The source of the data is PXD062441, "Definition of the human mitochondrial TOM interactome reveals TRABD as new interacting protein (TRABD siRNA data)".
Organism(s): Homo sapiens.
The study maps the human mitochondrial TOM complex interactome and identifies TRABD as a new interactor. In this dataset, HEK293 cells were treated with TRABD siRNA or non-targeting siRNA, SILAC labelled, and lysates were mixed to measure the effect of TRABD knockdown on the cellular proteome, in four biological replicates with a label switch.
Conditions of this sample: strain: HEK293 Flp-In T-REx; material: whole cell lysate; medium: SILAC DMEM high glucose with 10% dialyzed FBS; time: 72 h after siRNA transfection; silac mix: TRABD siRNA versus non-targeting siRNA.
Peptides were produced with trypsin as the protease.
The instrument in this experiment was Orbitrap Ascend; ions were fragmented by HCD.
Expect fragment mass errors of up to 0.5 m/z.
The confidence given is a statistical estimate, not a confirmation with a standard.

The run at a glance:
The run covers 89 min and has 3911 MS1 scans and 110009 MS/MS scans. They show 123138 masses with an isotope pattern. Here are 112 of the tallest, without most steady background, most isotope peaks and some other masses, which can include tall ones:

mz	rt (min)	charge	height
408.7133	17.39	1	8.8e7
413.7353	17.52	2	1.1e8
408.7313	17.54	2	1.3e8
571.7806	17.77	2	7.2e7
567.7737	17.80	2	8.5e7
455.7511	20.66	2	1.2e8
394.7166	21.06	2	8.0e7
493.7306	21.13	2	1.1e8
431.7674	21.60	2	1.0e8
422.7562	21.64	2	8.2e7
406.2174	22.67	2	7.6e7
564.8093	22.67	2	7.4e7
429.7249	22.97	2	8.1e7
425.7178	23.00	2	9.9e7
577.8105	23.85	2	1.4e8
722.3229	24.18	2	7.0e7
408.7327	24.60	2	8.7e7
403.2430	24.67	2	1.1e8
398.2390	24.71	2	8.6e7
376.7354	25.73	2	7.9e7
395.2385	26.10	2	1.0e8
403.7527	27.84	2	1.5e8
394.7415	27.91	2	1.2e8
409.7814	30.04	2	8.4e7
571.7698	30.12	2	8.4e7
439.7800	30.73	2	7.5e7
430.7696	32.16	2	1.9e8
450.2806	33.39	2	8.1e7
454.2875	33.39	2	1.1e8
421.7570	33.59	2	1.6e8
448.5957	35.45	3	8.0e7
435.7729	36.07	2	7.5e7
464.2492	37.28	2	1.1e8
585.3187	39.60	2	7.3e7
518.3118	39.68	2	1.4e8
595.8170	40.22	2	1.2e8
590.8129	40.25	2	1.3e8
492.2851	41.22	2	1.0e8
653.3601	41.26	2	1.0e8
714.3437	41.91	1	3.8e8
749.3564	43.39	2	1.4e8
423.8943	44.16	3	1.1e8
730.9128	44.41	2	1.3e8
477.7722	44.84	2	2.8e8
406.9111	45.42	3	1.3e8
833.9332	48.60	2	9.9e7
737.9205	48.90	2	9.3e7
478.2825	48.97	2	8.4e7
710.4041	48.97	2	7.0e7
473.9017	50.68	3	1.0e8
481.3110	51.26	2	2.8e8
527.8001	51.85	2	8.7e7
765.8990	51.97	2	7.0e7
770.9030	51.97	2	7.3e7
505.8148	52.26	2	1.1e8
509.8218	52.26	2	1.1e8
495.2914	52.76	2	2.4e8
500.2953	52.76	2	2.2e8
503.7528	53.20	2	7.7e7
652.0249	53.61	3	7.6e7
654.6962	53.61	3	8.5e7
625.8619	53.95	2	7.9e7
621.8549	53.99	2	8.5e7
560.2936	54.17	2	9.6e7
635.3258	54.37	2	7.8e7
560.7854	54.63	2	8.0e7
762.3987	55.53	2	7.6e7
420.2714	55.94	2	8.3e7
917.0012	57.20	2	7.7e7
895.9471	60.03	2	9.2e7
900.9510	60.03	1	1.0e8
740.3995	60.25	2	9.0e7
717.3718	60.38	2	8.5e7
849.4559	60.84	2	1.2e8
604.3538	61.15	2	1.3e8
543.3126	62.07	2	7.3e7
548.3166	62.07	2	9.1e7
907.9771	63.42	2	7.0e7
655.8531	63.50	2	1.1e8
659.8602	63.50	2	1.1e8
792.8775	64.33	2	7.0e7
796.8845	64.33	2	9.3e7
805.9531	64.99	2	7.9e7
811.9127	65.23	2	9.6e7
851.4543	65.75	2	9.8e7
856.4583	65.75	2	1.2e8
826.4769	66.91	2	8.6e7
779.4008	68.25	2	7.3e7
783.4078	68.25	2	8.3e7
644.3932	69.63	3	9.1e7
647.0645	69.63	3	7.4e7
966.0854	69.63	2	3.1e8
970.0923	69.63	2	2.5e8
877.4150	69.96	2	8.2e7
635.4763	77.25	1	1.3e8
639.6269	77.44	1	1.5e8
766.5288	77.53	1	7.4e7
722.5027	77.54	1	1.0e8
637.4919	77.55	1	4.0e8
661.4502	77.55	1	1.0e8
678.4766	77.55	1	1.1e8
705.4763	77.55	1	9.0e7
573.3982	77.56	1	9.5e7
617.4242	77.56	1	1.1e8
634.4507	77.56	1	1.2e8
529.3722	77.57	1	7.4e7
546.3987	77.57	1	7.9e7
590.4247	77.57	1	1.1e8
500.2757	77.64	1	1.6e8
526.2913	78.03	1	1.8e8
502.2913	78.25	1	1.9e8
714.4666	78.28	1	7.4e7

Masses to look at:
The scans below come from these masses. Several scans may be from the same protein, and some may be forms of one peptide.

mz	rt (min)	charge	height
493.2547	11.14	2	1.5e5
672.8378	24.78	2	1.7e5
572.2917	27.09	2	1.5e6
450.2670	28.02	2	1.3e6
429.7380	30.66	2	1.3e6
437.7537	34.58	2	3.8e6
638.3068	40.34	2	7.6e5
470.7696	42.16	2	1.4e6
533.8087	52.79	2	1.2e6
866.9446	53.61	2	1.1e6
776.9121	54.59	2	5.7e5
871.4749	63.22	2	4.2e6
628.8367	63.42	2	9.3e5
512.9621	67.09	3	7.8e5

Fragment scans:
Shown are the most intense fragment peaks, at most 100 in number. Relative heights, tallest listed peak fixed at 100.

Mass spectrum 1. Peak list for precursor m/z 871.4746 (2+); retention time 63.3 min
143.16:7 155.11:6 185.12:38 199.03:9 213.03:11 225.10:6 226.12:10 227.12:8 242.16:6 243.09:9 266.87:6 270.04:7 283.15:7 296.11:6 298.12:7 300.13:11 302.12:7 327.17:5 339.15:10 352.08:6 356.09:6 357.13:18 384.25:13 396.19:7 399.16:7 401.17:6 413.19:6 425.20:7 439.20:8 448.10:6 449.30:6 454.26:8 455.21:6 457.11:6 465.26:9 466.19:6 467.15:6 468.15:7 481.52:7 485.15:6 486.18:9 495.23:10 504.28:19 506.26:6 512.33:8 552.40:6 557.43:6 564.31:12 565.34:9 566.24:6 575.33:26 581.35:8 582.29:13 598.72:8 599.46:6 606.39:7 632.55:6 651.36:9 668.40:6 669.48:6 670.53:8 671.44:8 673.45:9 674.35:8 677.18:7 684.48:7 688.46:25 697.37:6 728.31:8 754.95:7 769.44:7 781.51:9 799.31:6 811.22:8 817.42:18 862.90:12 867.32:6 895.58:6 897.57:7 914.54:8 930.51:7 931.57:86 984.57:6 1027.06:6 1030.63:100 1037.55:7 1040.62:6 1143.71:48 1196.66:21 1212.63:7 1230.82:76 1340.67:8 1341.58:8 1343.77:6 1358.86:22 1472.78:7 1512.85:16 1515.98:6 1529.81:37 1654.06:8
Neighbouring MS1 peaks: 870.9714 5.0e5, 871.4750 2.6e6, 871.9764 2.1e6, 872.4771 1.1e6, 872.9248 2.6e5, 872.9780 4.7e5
Top hit: VIGNQSLVNELAFTAR[Label:13C(6)15N(4)]
Match confidence: secure
Labelled peaks: y1 (185.12), y3 (357.13), y4 (504.28), y5 (575.33), y6 (688.46), y7 (817.42), y8 (931.57), y9 (1030.63), y10 (1143.71), y11 (1230.82), y12 (1358.86), y13 (1472.78), y14 (1529.81), b4 (384.25), b5 (512.33), b6 (599.46), y3-H2O (339.15), y8-NH3 (914.54), y11-H2O (1212.63), y12-H2O (1340.67), y14-NH3 (1512.85), b5-NH3 (495.23), b6-H2O (581.35), b6-NH3 (582.29), b10-NH3 (1037.55), a3 (242.16), a7 (684.48), a9 (897.57)

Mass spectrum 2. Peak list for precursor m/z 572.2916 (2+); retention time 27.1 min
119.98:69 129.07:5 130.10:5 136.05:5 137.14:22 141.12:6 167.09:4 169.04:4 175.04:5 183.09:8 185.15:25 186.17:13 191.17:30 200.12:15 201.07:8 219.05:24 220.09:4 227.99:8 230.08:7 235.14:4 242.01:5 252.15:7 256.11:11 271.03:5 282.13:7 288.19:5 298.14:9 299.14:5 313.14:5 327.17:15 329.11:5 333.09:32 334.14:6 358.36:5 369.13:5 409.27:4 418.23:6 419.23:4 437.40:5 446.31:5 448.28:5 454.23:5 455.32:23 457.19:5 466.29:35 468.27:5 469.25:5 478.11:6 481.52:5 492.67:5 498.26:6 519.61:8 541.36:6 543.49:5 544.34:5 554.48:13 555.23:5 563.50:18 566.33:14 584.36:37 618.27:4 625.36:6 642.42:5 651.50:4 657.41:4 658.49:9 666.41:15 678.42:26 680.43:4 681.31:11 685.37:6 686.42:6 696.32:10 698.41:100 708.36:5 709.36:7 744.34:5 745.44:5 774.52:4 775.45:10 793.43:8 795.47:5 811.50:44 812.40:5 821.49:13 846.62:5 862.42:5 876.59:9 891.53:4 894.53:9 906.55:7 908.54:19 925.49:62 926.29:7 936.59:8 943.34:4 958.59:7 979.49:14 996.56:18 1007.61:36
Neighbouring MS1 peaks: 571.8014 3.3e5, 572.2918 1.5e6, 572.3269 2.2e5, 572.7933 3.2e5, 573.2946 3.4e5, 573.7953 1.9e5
Top hit: FANLNEQAAR[Label:13C(6)15N(4)]
Match confidence: secure
Labelled peaks: y1 (185.15), y2 (256.11), y3 (327.17), y4 (455.32), y5 (584.36), y6 (698.41), y7 (811.50), y8 (925.49), y9 (996.56), b2 (219.05), b3 (333.09), b4 (446.31), y5-H2O (566.33), y6-H2O (680.43), y6-NH3 (681.31), y7-H2O (793.43), y8-NH3 (908.54), y9-NH3 (979.49), a2 (191.17), a4 (418.23), precursor-H2O²⁺ (563.50), y7 isotope (812.40)

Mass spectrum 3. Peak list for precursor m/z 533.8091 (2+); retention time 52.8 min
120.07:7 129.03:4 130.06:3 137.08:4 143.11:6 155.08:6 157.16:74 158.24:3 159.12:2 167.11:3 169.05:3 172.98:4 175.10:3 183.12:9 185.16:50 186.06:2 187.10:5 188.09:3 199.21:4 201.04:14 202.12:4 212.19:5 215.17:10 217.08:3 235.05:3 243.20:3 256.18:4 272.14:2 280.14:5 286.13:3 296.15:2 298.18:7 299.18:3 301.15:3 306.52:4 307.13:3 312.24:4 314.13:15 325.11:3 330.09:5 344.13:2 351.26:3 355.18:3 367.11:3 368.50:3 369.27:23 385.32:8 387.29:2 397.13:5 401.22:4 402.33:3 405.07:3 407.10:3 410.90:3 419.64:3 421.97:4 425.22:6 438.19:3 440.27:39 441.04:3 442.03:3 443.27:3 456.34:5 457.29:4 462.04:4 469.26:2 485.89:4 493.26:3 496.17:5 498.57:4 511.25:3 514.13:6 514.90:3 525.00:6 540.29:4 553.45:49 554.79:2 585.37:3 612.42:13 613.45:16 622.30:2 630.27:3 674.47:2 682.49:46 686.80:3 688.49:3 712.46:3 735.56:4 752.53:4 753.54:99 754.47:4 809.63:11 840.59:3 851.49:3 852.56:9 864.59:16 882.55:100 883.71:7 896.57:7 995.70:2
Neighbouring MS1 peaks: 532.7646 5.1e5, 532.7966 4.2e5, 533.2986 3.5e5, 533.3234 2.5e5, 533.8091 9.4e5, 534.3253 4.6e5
Top hit: ALEAELAALR[Label:13C(6)15N(4)]
Match confidence: secure
Labelled peaks: y2 (298.18), y3 (369.27), y4 (440.27), y5 (553.45), y6 (682.49), y7 (753.54), y8 (882.55), y9 (995.70), b3 (314.13), b4 (385.32), y3-H2O (351.26), b3-H2O (296.15), a2 (157.16), a3 (286.13), y1 or b2 (185.16), b9-H2O or y8-H2O (864.59), y7 isotope (754.47), y8 isotope (883.71)

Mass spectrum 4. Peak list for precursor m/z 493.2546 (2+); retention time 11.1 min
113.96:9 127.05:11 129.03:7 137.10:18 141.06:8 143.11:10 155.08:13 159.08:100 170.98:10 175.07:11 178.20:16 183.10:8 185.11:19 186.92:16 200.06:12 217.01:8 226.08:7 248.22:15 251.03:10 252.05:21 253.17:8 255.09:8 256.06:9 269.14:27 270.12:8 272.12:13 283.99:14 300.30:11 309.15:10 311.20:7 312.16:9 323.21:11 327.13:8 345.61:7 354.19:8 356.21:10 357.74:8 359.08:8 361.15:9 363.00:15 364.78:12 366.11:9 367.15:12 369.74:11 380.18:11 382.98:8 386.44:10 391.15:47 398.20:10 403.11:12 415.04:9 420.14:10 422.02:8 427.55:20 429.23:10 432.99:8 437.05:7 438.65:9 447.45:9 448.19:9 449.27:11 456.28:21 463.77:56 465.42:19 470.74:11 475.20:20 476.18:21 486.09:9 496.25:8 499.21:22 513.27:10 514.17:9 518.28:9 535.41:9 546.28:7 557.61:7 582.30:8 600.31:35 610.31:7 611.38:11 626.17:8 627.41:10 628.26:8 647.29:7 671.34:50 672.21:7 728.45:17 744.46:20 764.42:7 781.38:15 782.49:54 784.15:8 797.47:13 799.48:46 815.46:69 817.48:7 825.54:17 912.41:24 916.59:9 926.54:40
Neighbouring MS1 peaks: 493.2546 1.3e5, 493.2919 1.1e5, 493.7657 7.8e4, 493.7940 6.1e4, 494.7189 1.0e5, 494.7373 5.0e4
Top hit: SVQATTENK[Label:13C(6)15N(2)]
Match confidence: secure
Labelled peaks: y1 (155.08), y2 (269.14), y3 (398.20), y4 (499.21), y5 (600.31), y6 (671.34), y7 (799.48), y1-H2O (137.10), y3-H2O (380.18), y5-H2O (582.30), y6-H2O²⁺ (327.13), y7-H2O (781.38), y7-H2O²⁺ (391.15), a2 (159.08), y6 isotope (672.21)

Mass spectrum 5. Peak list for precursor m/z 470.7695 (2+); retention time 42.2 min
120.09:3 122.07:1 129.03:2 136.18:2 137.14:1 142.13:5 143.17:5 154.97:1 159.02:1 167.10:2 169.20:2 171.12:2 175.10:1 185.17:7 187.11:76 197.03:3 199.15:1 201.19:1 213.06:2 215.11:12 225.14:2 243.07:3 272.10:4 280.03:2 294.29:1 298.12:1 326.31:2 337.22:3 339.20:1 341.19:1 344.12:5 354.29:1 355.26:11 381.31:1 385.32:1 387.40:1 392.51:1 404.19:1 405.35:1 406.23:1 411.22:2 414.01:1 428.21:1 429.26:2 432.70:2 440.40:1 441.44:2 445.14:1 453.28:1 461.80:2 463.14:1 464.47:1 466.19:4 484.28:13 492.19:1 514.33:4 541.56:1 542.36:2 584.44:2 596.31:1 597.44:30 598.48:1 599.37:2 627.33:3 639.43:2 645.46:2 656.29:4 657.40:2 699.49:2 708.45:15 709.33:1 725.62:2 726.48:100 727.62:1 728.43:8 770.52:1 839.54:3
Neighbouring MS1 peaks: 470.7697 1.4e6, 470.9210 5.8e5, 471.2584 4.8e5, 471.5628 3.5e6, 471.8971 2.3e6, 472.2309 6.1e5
Top hit: TIEIEGLR[Label:13C(6)15N(4)]
Match confidence: secure
Labelled peaks: y1 (185.17), y3 (355.26), y4 (484.28), y5 (597.44), y6 (726.48), y7 (839.54), b2 (215.11), b3 (344.12), y1-H2O (167.10), y3-H2O (337.22), y6-H2O (708.45), b2-H2O (197.03), a2 (187.11), a7 (728.43), precursor-H2O²⁺ (461.80), y5 isotope (598.48), y6-H2O isotope (709.33), y6 isotope (727.62)

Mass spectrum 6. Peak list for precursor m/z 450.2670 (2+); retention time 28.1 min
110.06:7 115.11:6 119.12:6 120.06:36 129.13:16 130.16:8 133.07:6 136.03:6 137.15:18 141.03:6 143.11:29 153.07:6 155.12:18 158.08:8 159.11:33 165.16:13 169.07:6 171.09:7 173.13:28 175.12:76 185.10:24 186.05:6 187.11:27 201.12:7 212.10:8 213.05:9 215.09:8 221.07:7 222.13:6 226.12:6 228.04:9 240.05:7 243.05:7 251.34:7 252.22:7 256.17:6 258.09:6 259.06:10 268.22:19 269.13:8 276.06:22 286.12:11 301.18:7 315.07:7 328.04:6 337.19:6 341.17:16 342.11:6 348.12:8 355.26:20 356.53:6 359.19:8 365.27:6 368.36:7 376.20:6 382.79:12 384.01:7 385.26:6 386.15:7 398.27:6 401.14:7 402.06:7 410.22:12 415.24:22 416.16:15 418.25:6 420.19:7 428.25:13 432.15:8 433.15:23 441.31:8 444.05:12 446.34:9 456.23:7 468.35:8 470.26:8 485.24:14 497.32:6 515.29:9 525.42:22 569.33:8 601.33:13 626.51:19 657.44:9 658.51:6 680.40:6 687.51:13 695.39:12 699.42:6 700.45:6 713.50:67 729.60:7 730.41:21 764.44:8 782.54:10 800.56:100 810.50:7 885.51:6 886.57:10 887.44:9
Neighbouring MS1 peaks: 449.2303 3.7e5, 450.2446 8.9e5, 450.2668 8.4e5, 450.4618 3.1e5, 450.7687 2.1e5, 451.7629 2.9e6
Top hit: VSSTGLSLK[Label:13C(6)15N(2)]
Match confidence: secure
Labelled peaks: y1 (155.12), y2 (268.22), y3 (355.26), y4 (468.35), y5 (525.42), y6 (626.51), y7 (713.50), y8 (800.56), b2 (187.11), b5 (432.15), y1-H2O (137.15), b2-H2O (169.07), b3-H2O (256.17), a2 (159.11), precursor-H2O²⁺ (441.31)

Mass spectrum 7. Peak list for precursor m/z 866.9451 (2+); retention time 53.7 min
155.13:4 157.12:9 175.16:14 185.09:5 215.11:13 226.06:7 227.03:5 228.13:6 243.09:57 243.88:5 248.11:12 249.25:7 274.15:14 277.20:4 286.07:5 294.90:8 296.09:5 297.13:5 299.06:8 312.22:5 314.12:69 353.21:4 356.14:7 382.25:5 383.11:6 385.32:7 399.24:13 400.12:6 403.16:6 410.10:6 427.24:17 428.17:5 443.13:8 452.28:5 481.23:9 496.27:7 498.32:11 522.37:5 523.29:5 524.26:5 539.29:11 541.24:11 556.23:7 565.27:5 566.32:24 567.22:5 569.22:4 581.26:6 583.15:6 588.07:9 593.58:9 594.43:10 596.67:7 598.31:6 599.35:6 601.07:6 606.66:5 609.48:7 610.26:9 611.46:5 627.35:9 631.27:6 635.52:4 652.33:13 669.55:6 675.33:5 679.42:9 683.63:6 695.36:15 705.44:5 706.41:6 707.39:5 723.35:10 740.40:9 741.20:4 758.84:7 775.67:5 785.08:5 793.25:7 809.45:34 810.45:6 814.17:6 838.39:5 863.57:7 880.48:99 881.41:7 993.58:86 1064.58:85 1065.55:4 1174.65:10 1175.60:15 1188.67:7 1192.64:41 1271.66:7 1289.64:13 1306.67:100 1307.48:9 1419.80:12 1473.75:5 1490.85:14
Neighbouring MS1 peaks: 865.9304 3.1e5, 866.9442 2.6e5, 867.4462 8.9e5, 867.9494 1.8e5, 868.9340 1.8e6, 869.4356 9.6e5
Top hit: IEAINQAIANEYEVR
Match confidence: secure
Labelled peaks: y1 (175.16), y2 (274.15), y3 (403.16), y4 (566.32), y5 (695.36), y6 (809.45), y7 (880.48), y8 (993.58), y9 (1064.58), y10 (1192.64), y11 (1306.67), y12 (1419.80), y13 (1490.85), b2 (243.09), b3 (314.12), b4 (427.24), b5 (541.24), b7 (740.40), y1-H2O (157.12), y3-H2O (385.32), y10-H2O (1174.65), y10-NH3 (1175.60), y10-H2O²⁺ (588.07), y11-NH3 (1289.64), y13-NH3 (1473.75), b6-NH3 (652.33), b7-NH3 (723.35), a2 (215.11), a4 (399.24), b4 isotope (428.17), y4 isotope (567.22), y7 isotope (881.41), y9 isotope (1065.55), y11 isotope (1307.48)

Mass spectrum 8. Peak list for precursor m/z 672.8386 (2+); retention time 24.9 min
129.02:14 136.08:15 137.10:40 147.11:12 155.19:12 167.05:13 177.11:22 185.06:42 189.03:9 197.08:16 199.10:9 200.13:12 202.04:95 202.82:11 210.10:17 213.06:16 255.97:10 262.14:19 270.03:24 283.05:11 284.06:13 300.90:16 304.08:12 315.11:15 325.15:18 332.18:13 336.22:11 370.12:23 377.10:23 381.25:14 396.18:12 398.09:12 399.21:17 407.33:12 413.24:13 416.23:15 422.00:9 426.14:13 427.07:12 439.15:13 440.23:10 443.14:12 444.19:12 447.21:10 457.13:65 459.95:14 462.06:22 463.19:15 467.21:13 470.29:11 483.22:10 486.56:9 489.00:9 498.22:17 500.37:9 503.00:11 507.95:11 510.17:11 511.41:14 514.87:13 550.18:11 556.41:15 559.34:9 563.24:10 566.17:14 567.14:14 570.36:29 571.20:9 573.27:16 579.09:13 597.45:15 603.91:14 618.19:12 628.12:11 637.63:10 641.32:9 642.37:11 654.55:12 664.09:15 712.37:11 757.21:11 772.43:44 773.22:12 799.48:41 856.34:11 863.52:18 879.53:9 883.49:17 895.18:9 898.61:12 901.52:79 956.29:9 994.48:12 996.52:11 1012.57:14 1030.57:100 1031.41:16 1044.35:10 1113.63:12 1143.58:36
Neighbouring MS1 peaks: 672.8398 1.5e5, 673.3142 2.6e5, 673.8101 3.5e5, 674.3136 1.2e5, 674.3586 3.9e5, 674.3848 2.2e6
Top hit: SNIEETTISSQK[Label:13C(6)15N(2)]
Match confidence: secure
Labelled peaks: y1 (155.19), y2 (283.05), y3 (370.12), y4 (457.13), y5 (570.36), y6²⁺ (336.22), y7 (772.43), y8 (901.52), y9 (1030.57), y10 (1143.58), b2 (202.04), b3 (315.11), b4 (444.19), b5 (573.27), y1-H2O (137.10), y8-H2O (883.49), b2-NH3 (185.06), b4-H2O (426.14), a4 (416.23), precursor-H2O²⁺ (664.09), y5 isotope (571.20), y9 isotope (1031.41)

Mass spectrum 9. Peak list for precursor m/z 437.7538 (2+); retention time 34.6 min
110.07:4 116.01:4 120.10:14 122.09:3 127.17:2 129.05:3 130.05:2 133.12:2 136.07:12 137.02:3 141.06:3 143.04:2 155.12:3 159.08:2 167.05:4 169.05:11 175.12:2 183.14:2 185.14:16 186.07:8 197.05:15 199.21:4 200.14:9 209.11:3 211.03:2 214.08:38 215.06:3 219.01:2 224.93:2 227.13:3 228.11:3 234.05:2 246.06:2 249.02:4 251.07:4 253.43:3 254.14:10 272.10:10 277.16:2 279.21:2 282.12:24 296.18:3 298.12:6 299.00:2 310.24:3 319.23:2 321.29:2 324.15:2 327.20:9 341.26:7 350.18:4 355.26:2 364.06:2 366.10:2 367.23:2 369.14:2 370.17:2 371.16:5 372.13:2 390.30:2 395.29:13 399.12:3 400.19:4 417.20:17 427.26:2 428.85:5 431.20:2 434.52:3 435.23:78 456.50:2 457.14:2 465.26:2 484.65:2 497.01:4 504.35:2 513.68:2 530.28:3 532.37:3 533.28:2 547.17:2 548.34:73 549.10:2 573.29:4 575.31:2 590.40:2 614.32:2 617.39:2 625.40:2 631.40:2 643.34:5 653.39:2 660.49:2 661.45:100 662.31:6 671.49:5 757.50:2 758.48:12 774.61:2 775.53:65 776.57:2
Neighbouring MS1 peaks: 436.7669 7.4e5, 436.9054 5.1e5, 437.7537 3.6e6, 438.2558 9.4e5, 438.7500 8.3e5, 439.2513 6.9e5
Top hit: VNLLYSR[Label:13C(6)15N(4)]
Match confidence: secure
Labelled peaks: y1 (185.14), y2 (272.10), y3 (435.23), y4 (548.34), y5 (661.45), y6 (775.53), b2 (214.08), b3 (327.20), y2-H2O (254.14), y3-H2O (417.20), y4-H2O (530.28), y5-H2O (643.34), y6-H2O (757.50), y6-NH3 (758.48), b2-NH3 (197.05), b3-NH3 (310.24), immonium Y (136.07), y5 isotope (662.31), y6 isotope (776.57)

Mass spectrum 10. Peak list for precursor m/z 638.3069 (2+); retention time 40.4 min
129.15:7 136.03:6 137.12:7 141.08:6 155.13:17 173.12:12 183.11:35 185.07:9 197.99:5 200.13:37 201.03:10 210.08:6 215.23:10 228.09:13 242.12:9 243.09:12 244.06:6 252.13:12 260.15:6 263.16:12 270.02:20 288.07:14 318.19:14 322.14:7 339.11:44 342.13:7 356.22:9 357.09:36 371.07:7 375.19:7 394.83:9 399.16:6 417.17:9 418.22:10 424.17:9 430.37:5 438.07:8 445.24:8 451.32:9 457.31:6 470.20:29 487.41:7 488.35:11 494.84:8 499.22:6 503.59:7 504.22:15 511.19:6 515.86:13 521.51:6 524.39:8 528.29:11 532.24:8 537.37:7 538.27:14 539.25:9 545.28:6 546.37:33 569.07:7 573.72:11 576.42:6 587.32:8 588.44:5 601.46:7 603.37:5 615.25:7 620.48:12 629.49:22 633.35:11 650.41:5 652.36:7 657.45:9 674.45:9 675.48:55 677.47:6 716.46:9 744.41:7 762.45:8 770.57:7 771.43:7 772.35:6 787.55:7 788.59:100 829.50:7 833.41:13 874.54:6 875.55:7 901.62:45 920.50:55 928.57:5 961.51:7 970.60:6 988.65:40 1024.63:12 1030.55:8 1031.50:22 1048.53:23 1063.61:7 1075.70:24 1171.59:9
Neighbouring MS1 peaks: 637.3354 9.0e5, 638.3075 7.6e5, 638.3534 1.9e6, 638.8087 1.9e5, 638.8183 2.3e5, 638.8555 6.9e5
Top hit: NLQSAEEWYK[Label:13C(6)15N(2)]
Match confidence: secure
Labelled peaks: y1 (155.13), y2 (318.19), y3 (504.22), y4 (633.35), y5 (762.45), y6 (833.41), y6²⁺ (417.17), y7 (920.50), y8 (1048.53), b2 (228.09), b3 (356.22), b7 (772.35), y1-H2O (137.12), y8-NH3 (1031.50), b2-H2O (210.08), b3-NH3 (339.11), a2 (200.13), precursor-H2O²⁺ (629.49), immonium Y (136.03)

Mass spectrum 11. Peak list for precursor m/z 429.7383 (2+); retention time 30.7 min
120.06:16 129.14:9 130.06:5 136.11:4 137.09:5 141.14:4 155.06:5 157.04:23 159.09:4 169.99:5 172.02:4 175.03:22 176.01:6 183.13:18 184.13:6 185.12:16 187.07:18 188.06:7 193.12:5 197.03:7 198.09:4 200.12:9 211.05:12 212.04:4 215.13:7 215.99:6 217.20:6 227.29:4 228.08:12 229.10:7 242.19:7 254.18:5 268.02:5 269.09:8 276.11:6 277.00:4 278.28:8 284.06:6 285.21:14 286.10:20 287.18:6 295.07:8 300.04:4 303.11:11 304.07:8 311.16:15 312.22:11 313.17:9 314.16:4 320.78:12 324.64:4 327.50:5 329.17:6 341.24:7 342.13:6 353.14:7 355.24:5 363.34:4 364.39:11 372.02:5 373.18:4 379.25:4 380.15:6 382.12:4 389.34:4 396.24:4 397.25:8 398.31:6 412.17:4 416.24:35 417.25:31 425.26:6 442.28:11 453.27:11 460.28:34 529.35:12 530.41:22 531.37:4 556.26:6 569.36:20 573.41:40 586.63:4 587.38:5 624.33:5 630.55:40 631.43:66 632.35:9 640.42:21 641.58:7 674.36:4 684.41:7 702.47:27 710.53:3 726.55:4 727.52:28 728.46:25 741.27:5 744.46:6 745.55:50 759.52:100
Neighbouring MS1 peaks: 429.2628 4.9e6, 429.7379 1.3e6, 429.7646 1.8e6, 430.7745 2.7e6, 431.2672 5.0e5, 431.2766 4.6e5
Top hit: VGELFQR[Label:13C(6)15N(4)]
Match confidence: secure
Labelled peaks: y1 (185.12), y3 (460.28), y4 (573.41), y5 (702.47), y6 (759.52), b2 (157.04), b3 (286.10), b6 (674.36), y3-H2O (442.28), y5-H2O (684.41), a2 (129.14), immonium F (120.06)

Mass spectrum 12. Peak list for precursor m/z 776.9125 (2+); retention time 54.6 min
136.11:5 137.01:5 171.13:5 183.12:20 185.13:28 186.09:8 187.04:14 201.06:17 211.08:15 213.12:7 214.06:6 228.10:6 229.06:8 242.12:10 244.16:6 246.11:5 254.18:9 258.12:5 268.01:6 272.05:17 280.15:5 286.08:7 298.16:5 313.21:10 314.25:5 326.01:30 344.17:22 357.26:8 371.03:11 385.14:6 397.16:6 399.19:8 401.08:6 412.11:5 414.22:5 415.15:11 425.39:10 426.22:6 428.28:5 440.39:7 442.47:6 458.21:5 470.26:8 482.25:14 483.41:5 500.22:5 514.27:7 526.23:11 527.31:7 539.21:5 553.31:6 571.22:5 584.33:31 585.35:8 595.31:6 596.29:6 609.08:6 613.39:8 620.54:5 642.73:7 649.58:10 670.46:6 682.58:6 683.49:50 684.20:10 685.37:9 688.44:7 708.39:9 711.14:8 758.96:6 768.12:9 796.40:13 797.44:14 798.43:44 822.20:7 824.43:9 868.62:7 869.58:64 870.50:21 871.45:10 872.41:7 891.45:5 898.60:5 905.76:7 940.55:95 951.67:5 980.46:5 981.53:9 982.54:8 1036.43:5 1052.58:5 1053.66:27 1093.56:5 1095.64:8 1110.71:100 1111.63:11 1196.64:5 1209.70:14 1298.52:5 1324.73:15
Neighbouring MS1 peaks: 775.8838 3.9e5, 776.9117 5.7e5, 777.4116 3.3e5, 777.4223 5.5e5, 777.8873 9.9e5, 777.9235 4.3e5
Top hit: EVDVGLAADVGTLQR[Label:13C(6)15N(4)]
Match confidence: secure
Labelled peaks: y1 (185.13), y2 (313.21), y5 (584.33), y6 (683.49), y7 (798.43), y8 (869.58), y9 (940.55), y10 (1053.66), y11 (1110.71), y12 (1209.70), y13 (1324.73), b2 (229.06), b3 (344.17), b5 (500.22), b6 (613.39), b9 (870.50), y11-NH3 (1093.56), b2-H2O (211.08), b5-H2O (482.25), b6-H2O (595.31), a2 (201.06), precursor-H2O²⁺ (768.12), b5-H2O isotope (483.41), b9 isotope (871.45), y11 isotope (1111.63)

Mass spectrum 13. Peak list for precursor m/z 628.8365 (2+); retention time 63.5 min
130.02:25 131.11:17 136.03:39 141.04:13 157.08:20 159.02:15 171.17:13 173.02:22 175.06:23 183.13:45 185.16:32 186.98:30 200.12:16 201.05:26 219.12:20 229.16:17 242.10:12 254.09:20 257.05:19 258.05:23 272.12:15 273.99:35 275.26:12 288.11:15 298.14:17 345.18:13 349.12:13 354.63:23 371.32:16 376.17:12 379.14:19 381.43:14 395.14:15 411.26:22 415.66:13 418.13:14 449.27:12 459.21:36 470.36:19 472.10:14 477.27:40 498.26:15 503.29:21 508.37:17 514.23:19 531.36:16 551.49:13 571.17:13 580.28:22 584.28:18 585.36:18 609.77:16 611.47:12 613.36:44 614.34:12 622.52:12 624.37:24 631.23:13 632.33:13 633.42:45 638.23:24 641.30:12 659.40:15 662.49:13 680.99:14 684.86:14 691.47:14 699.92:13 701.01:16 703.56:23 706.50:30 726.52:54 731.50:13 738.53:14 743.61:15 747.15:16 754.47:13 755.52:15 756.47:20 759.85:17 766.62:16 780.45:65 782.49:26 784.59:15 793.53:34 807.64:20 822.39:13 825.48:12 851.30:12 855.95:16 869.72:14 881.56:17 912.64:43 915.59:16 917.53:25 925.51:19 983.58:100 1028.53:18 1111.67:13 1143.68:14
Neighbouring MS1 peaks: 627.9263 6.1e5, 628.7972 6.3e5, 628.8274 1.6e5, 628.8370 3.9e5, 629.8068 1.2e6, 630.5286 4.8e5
Top hit: LC[Carbamidomethyl]AWLVSELR[Label:13C(6)15N(4)]
Match confidence: secure
Labelled peaks: y1 (185.16), y2 (298.14), y4 (514.23), y5 (613.36), y6 (726.52), y7 (912.64), y8 (983.58), y9 (1143.68), b2 (273.99), b3 (345.18), b4 (531.36), a4 (503.29), immonium W (159.02), y5 isotope (614.34)

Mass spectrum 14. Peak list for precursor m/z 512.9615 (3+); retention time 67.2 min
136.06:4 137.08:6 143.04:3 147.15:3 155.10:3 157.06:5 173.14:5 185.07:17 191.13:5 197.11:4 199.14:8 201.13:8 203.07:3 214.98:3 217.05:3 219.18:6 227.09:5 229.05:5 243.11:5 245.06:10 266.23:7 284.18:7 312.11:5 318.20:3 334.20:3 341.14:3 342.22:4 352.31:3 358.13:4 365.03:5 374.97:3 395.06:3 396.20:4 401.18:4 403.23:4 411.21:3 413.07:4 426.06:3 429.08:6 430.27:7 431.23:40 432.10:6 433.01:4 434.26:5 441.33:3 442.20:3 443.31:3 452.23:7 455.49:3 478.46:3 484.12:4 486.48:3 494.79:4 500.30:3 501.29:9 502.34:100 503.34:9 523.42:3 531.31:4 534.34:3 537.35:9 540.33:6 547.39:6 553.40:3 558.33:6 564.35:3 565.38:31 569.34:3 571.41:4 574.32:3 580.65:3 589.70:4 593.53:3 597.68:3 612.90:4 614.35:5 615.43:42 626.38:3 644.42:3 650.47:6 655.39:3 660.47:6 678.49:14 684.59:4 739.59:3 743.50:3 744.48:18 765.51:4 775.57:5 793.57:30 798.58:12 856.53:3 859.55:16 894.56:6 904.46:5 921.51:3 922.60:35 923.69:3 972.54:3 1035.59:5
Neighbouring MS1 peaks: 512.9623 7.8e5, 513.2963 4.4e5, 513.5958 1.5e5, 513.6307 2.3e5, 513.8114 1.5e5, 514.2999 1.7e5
Top hit: K[Label:13C(6)15N(2)]VESLLDELAFVR[Label:13C(6)15N(4)]
Match confidence: secure
Labelled peaks: y1 (185.07), y2 (284.18), y3 (431.23), y4 (502.34), y5 (615.43), y6 (744.48), y7 (859.55), y8 (972.54), b4 (452.23), b5 (565.38), b6 (678.49), b7 (793.57), b8 (922.60), b9 (1035.59), a5 (537.35), y3 isotope (432.10), y4 isotope (503.34), b8 isotope (923.69)

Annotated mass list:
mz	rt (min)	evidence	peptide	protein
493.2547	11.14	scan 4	SVQATTENK[Label:13C(6)15N(2)]	ECH1
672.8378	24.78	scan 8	SNIEETTISSQK[Label:13C(6)15N(2)]	INA
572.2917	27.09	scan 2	FANLNEQAAR[Label:13C(6)15N(4)]	INA
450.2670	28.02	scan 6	VSSTGLSLK[Label:13C(6)15N(2)]	INA
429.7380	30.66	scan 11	VGELFQR[Label:13C(6)15N(4)]	INA
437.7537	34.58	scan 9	VNLLYSR[Label:13C(6)15N(4)]	ECH1
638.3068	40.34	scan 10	NLQSAEEWYK[Label:13C(6)15N(2)]	INA
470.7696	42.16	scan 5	TIEIEGLR[Label:13C(6)15N(4)]	INA
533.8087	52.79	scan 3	ALEAELAALR[Label:13C(6)15N(4)]	INA
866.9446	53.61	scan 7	IEAINQAIANEYEVR	FAM98A
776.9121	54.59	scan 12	EVDVGLAADVGTLQR[Label:13C(6)15N(4)]	ECH1
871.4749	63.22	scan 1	VIGNQSLVNELAFTAR[Label:13C(6)15N(4)]	ECH1
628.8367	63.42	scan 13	LC[Carbamidomethyl]AWLVSELR[Label:13C(6)15N(4)]	FAM98A
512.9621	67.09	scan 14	K[Label:13C(6)15N(2)]VESLLDELAFVR[Label:13C(6)15N(4)]	INA

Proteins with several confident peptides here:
- Scans 1, 4, 9 and 12: 4 peptides of Delta(3,5)-Delta(2,4)-dienoyl-CoA isomerase, mitochondrial (ECH1, Q13011). These scans cover residues 197-211, 215-230, 277-283 and 310-318 of its 328 residues.
- Scans 2, 3, 5, 6, 8, 10, 11 and 14: 8 peptides of Alpha-internexin (INA, Q16352). These scans cover residues 121-130, 139-145, 216-228, 279-288, 291-300, 323-330, 439-447 and 487-498 of its 499 residues.
- Scans 7 and 13: 2 peptides of Protein FAM98A (FAM98A, Q8NCA5). These scans cover residues 45-54 and 204-218 of its 518 residues.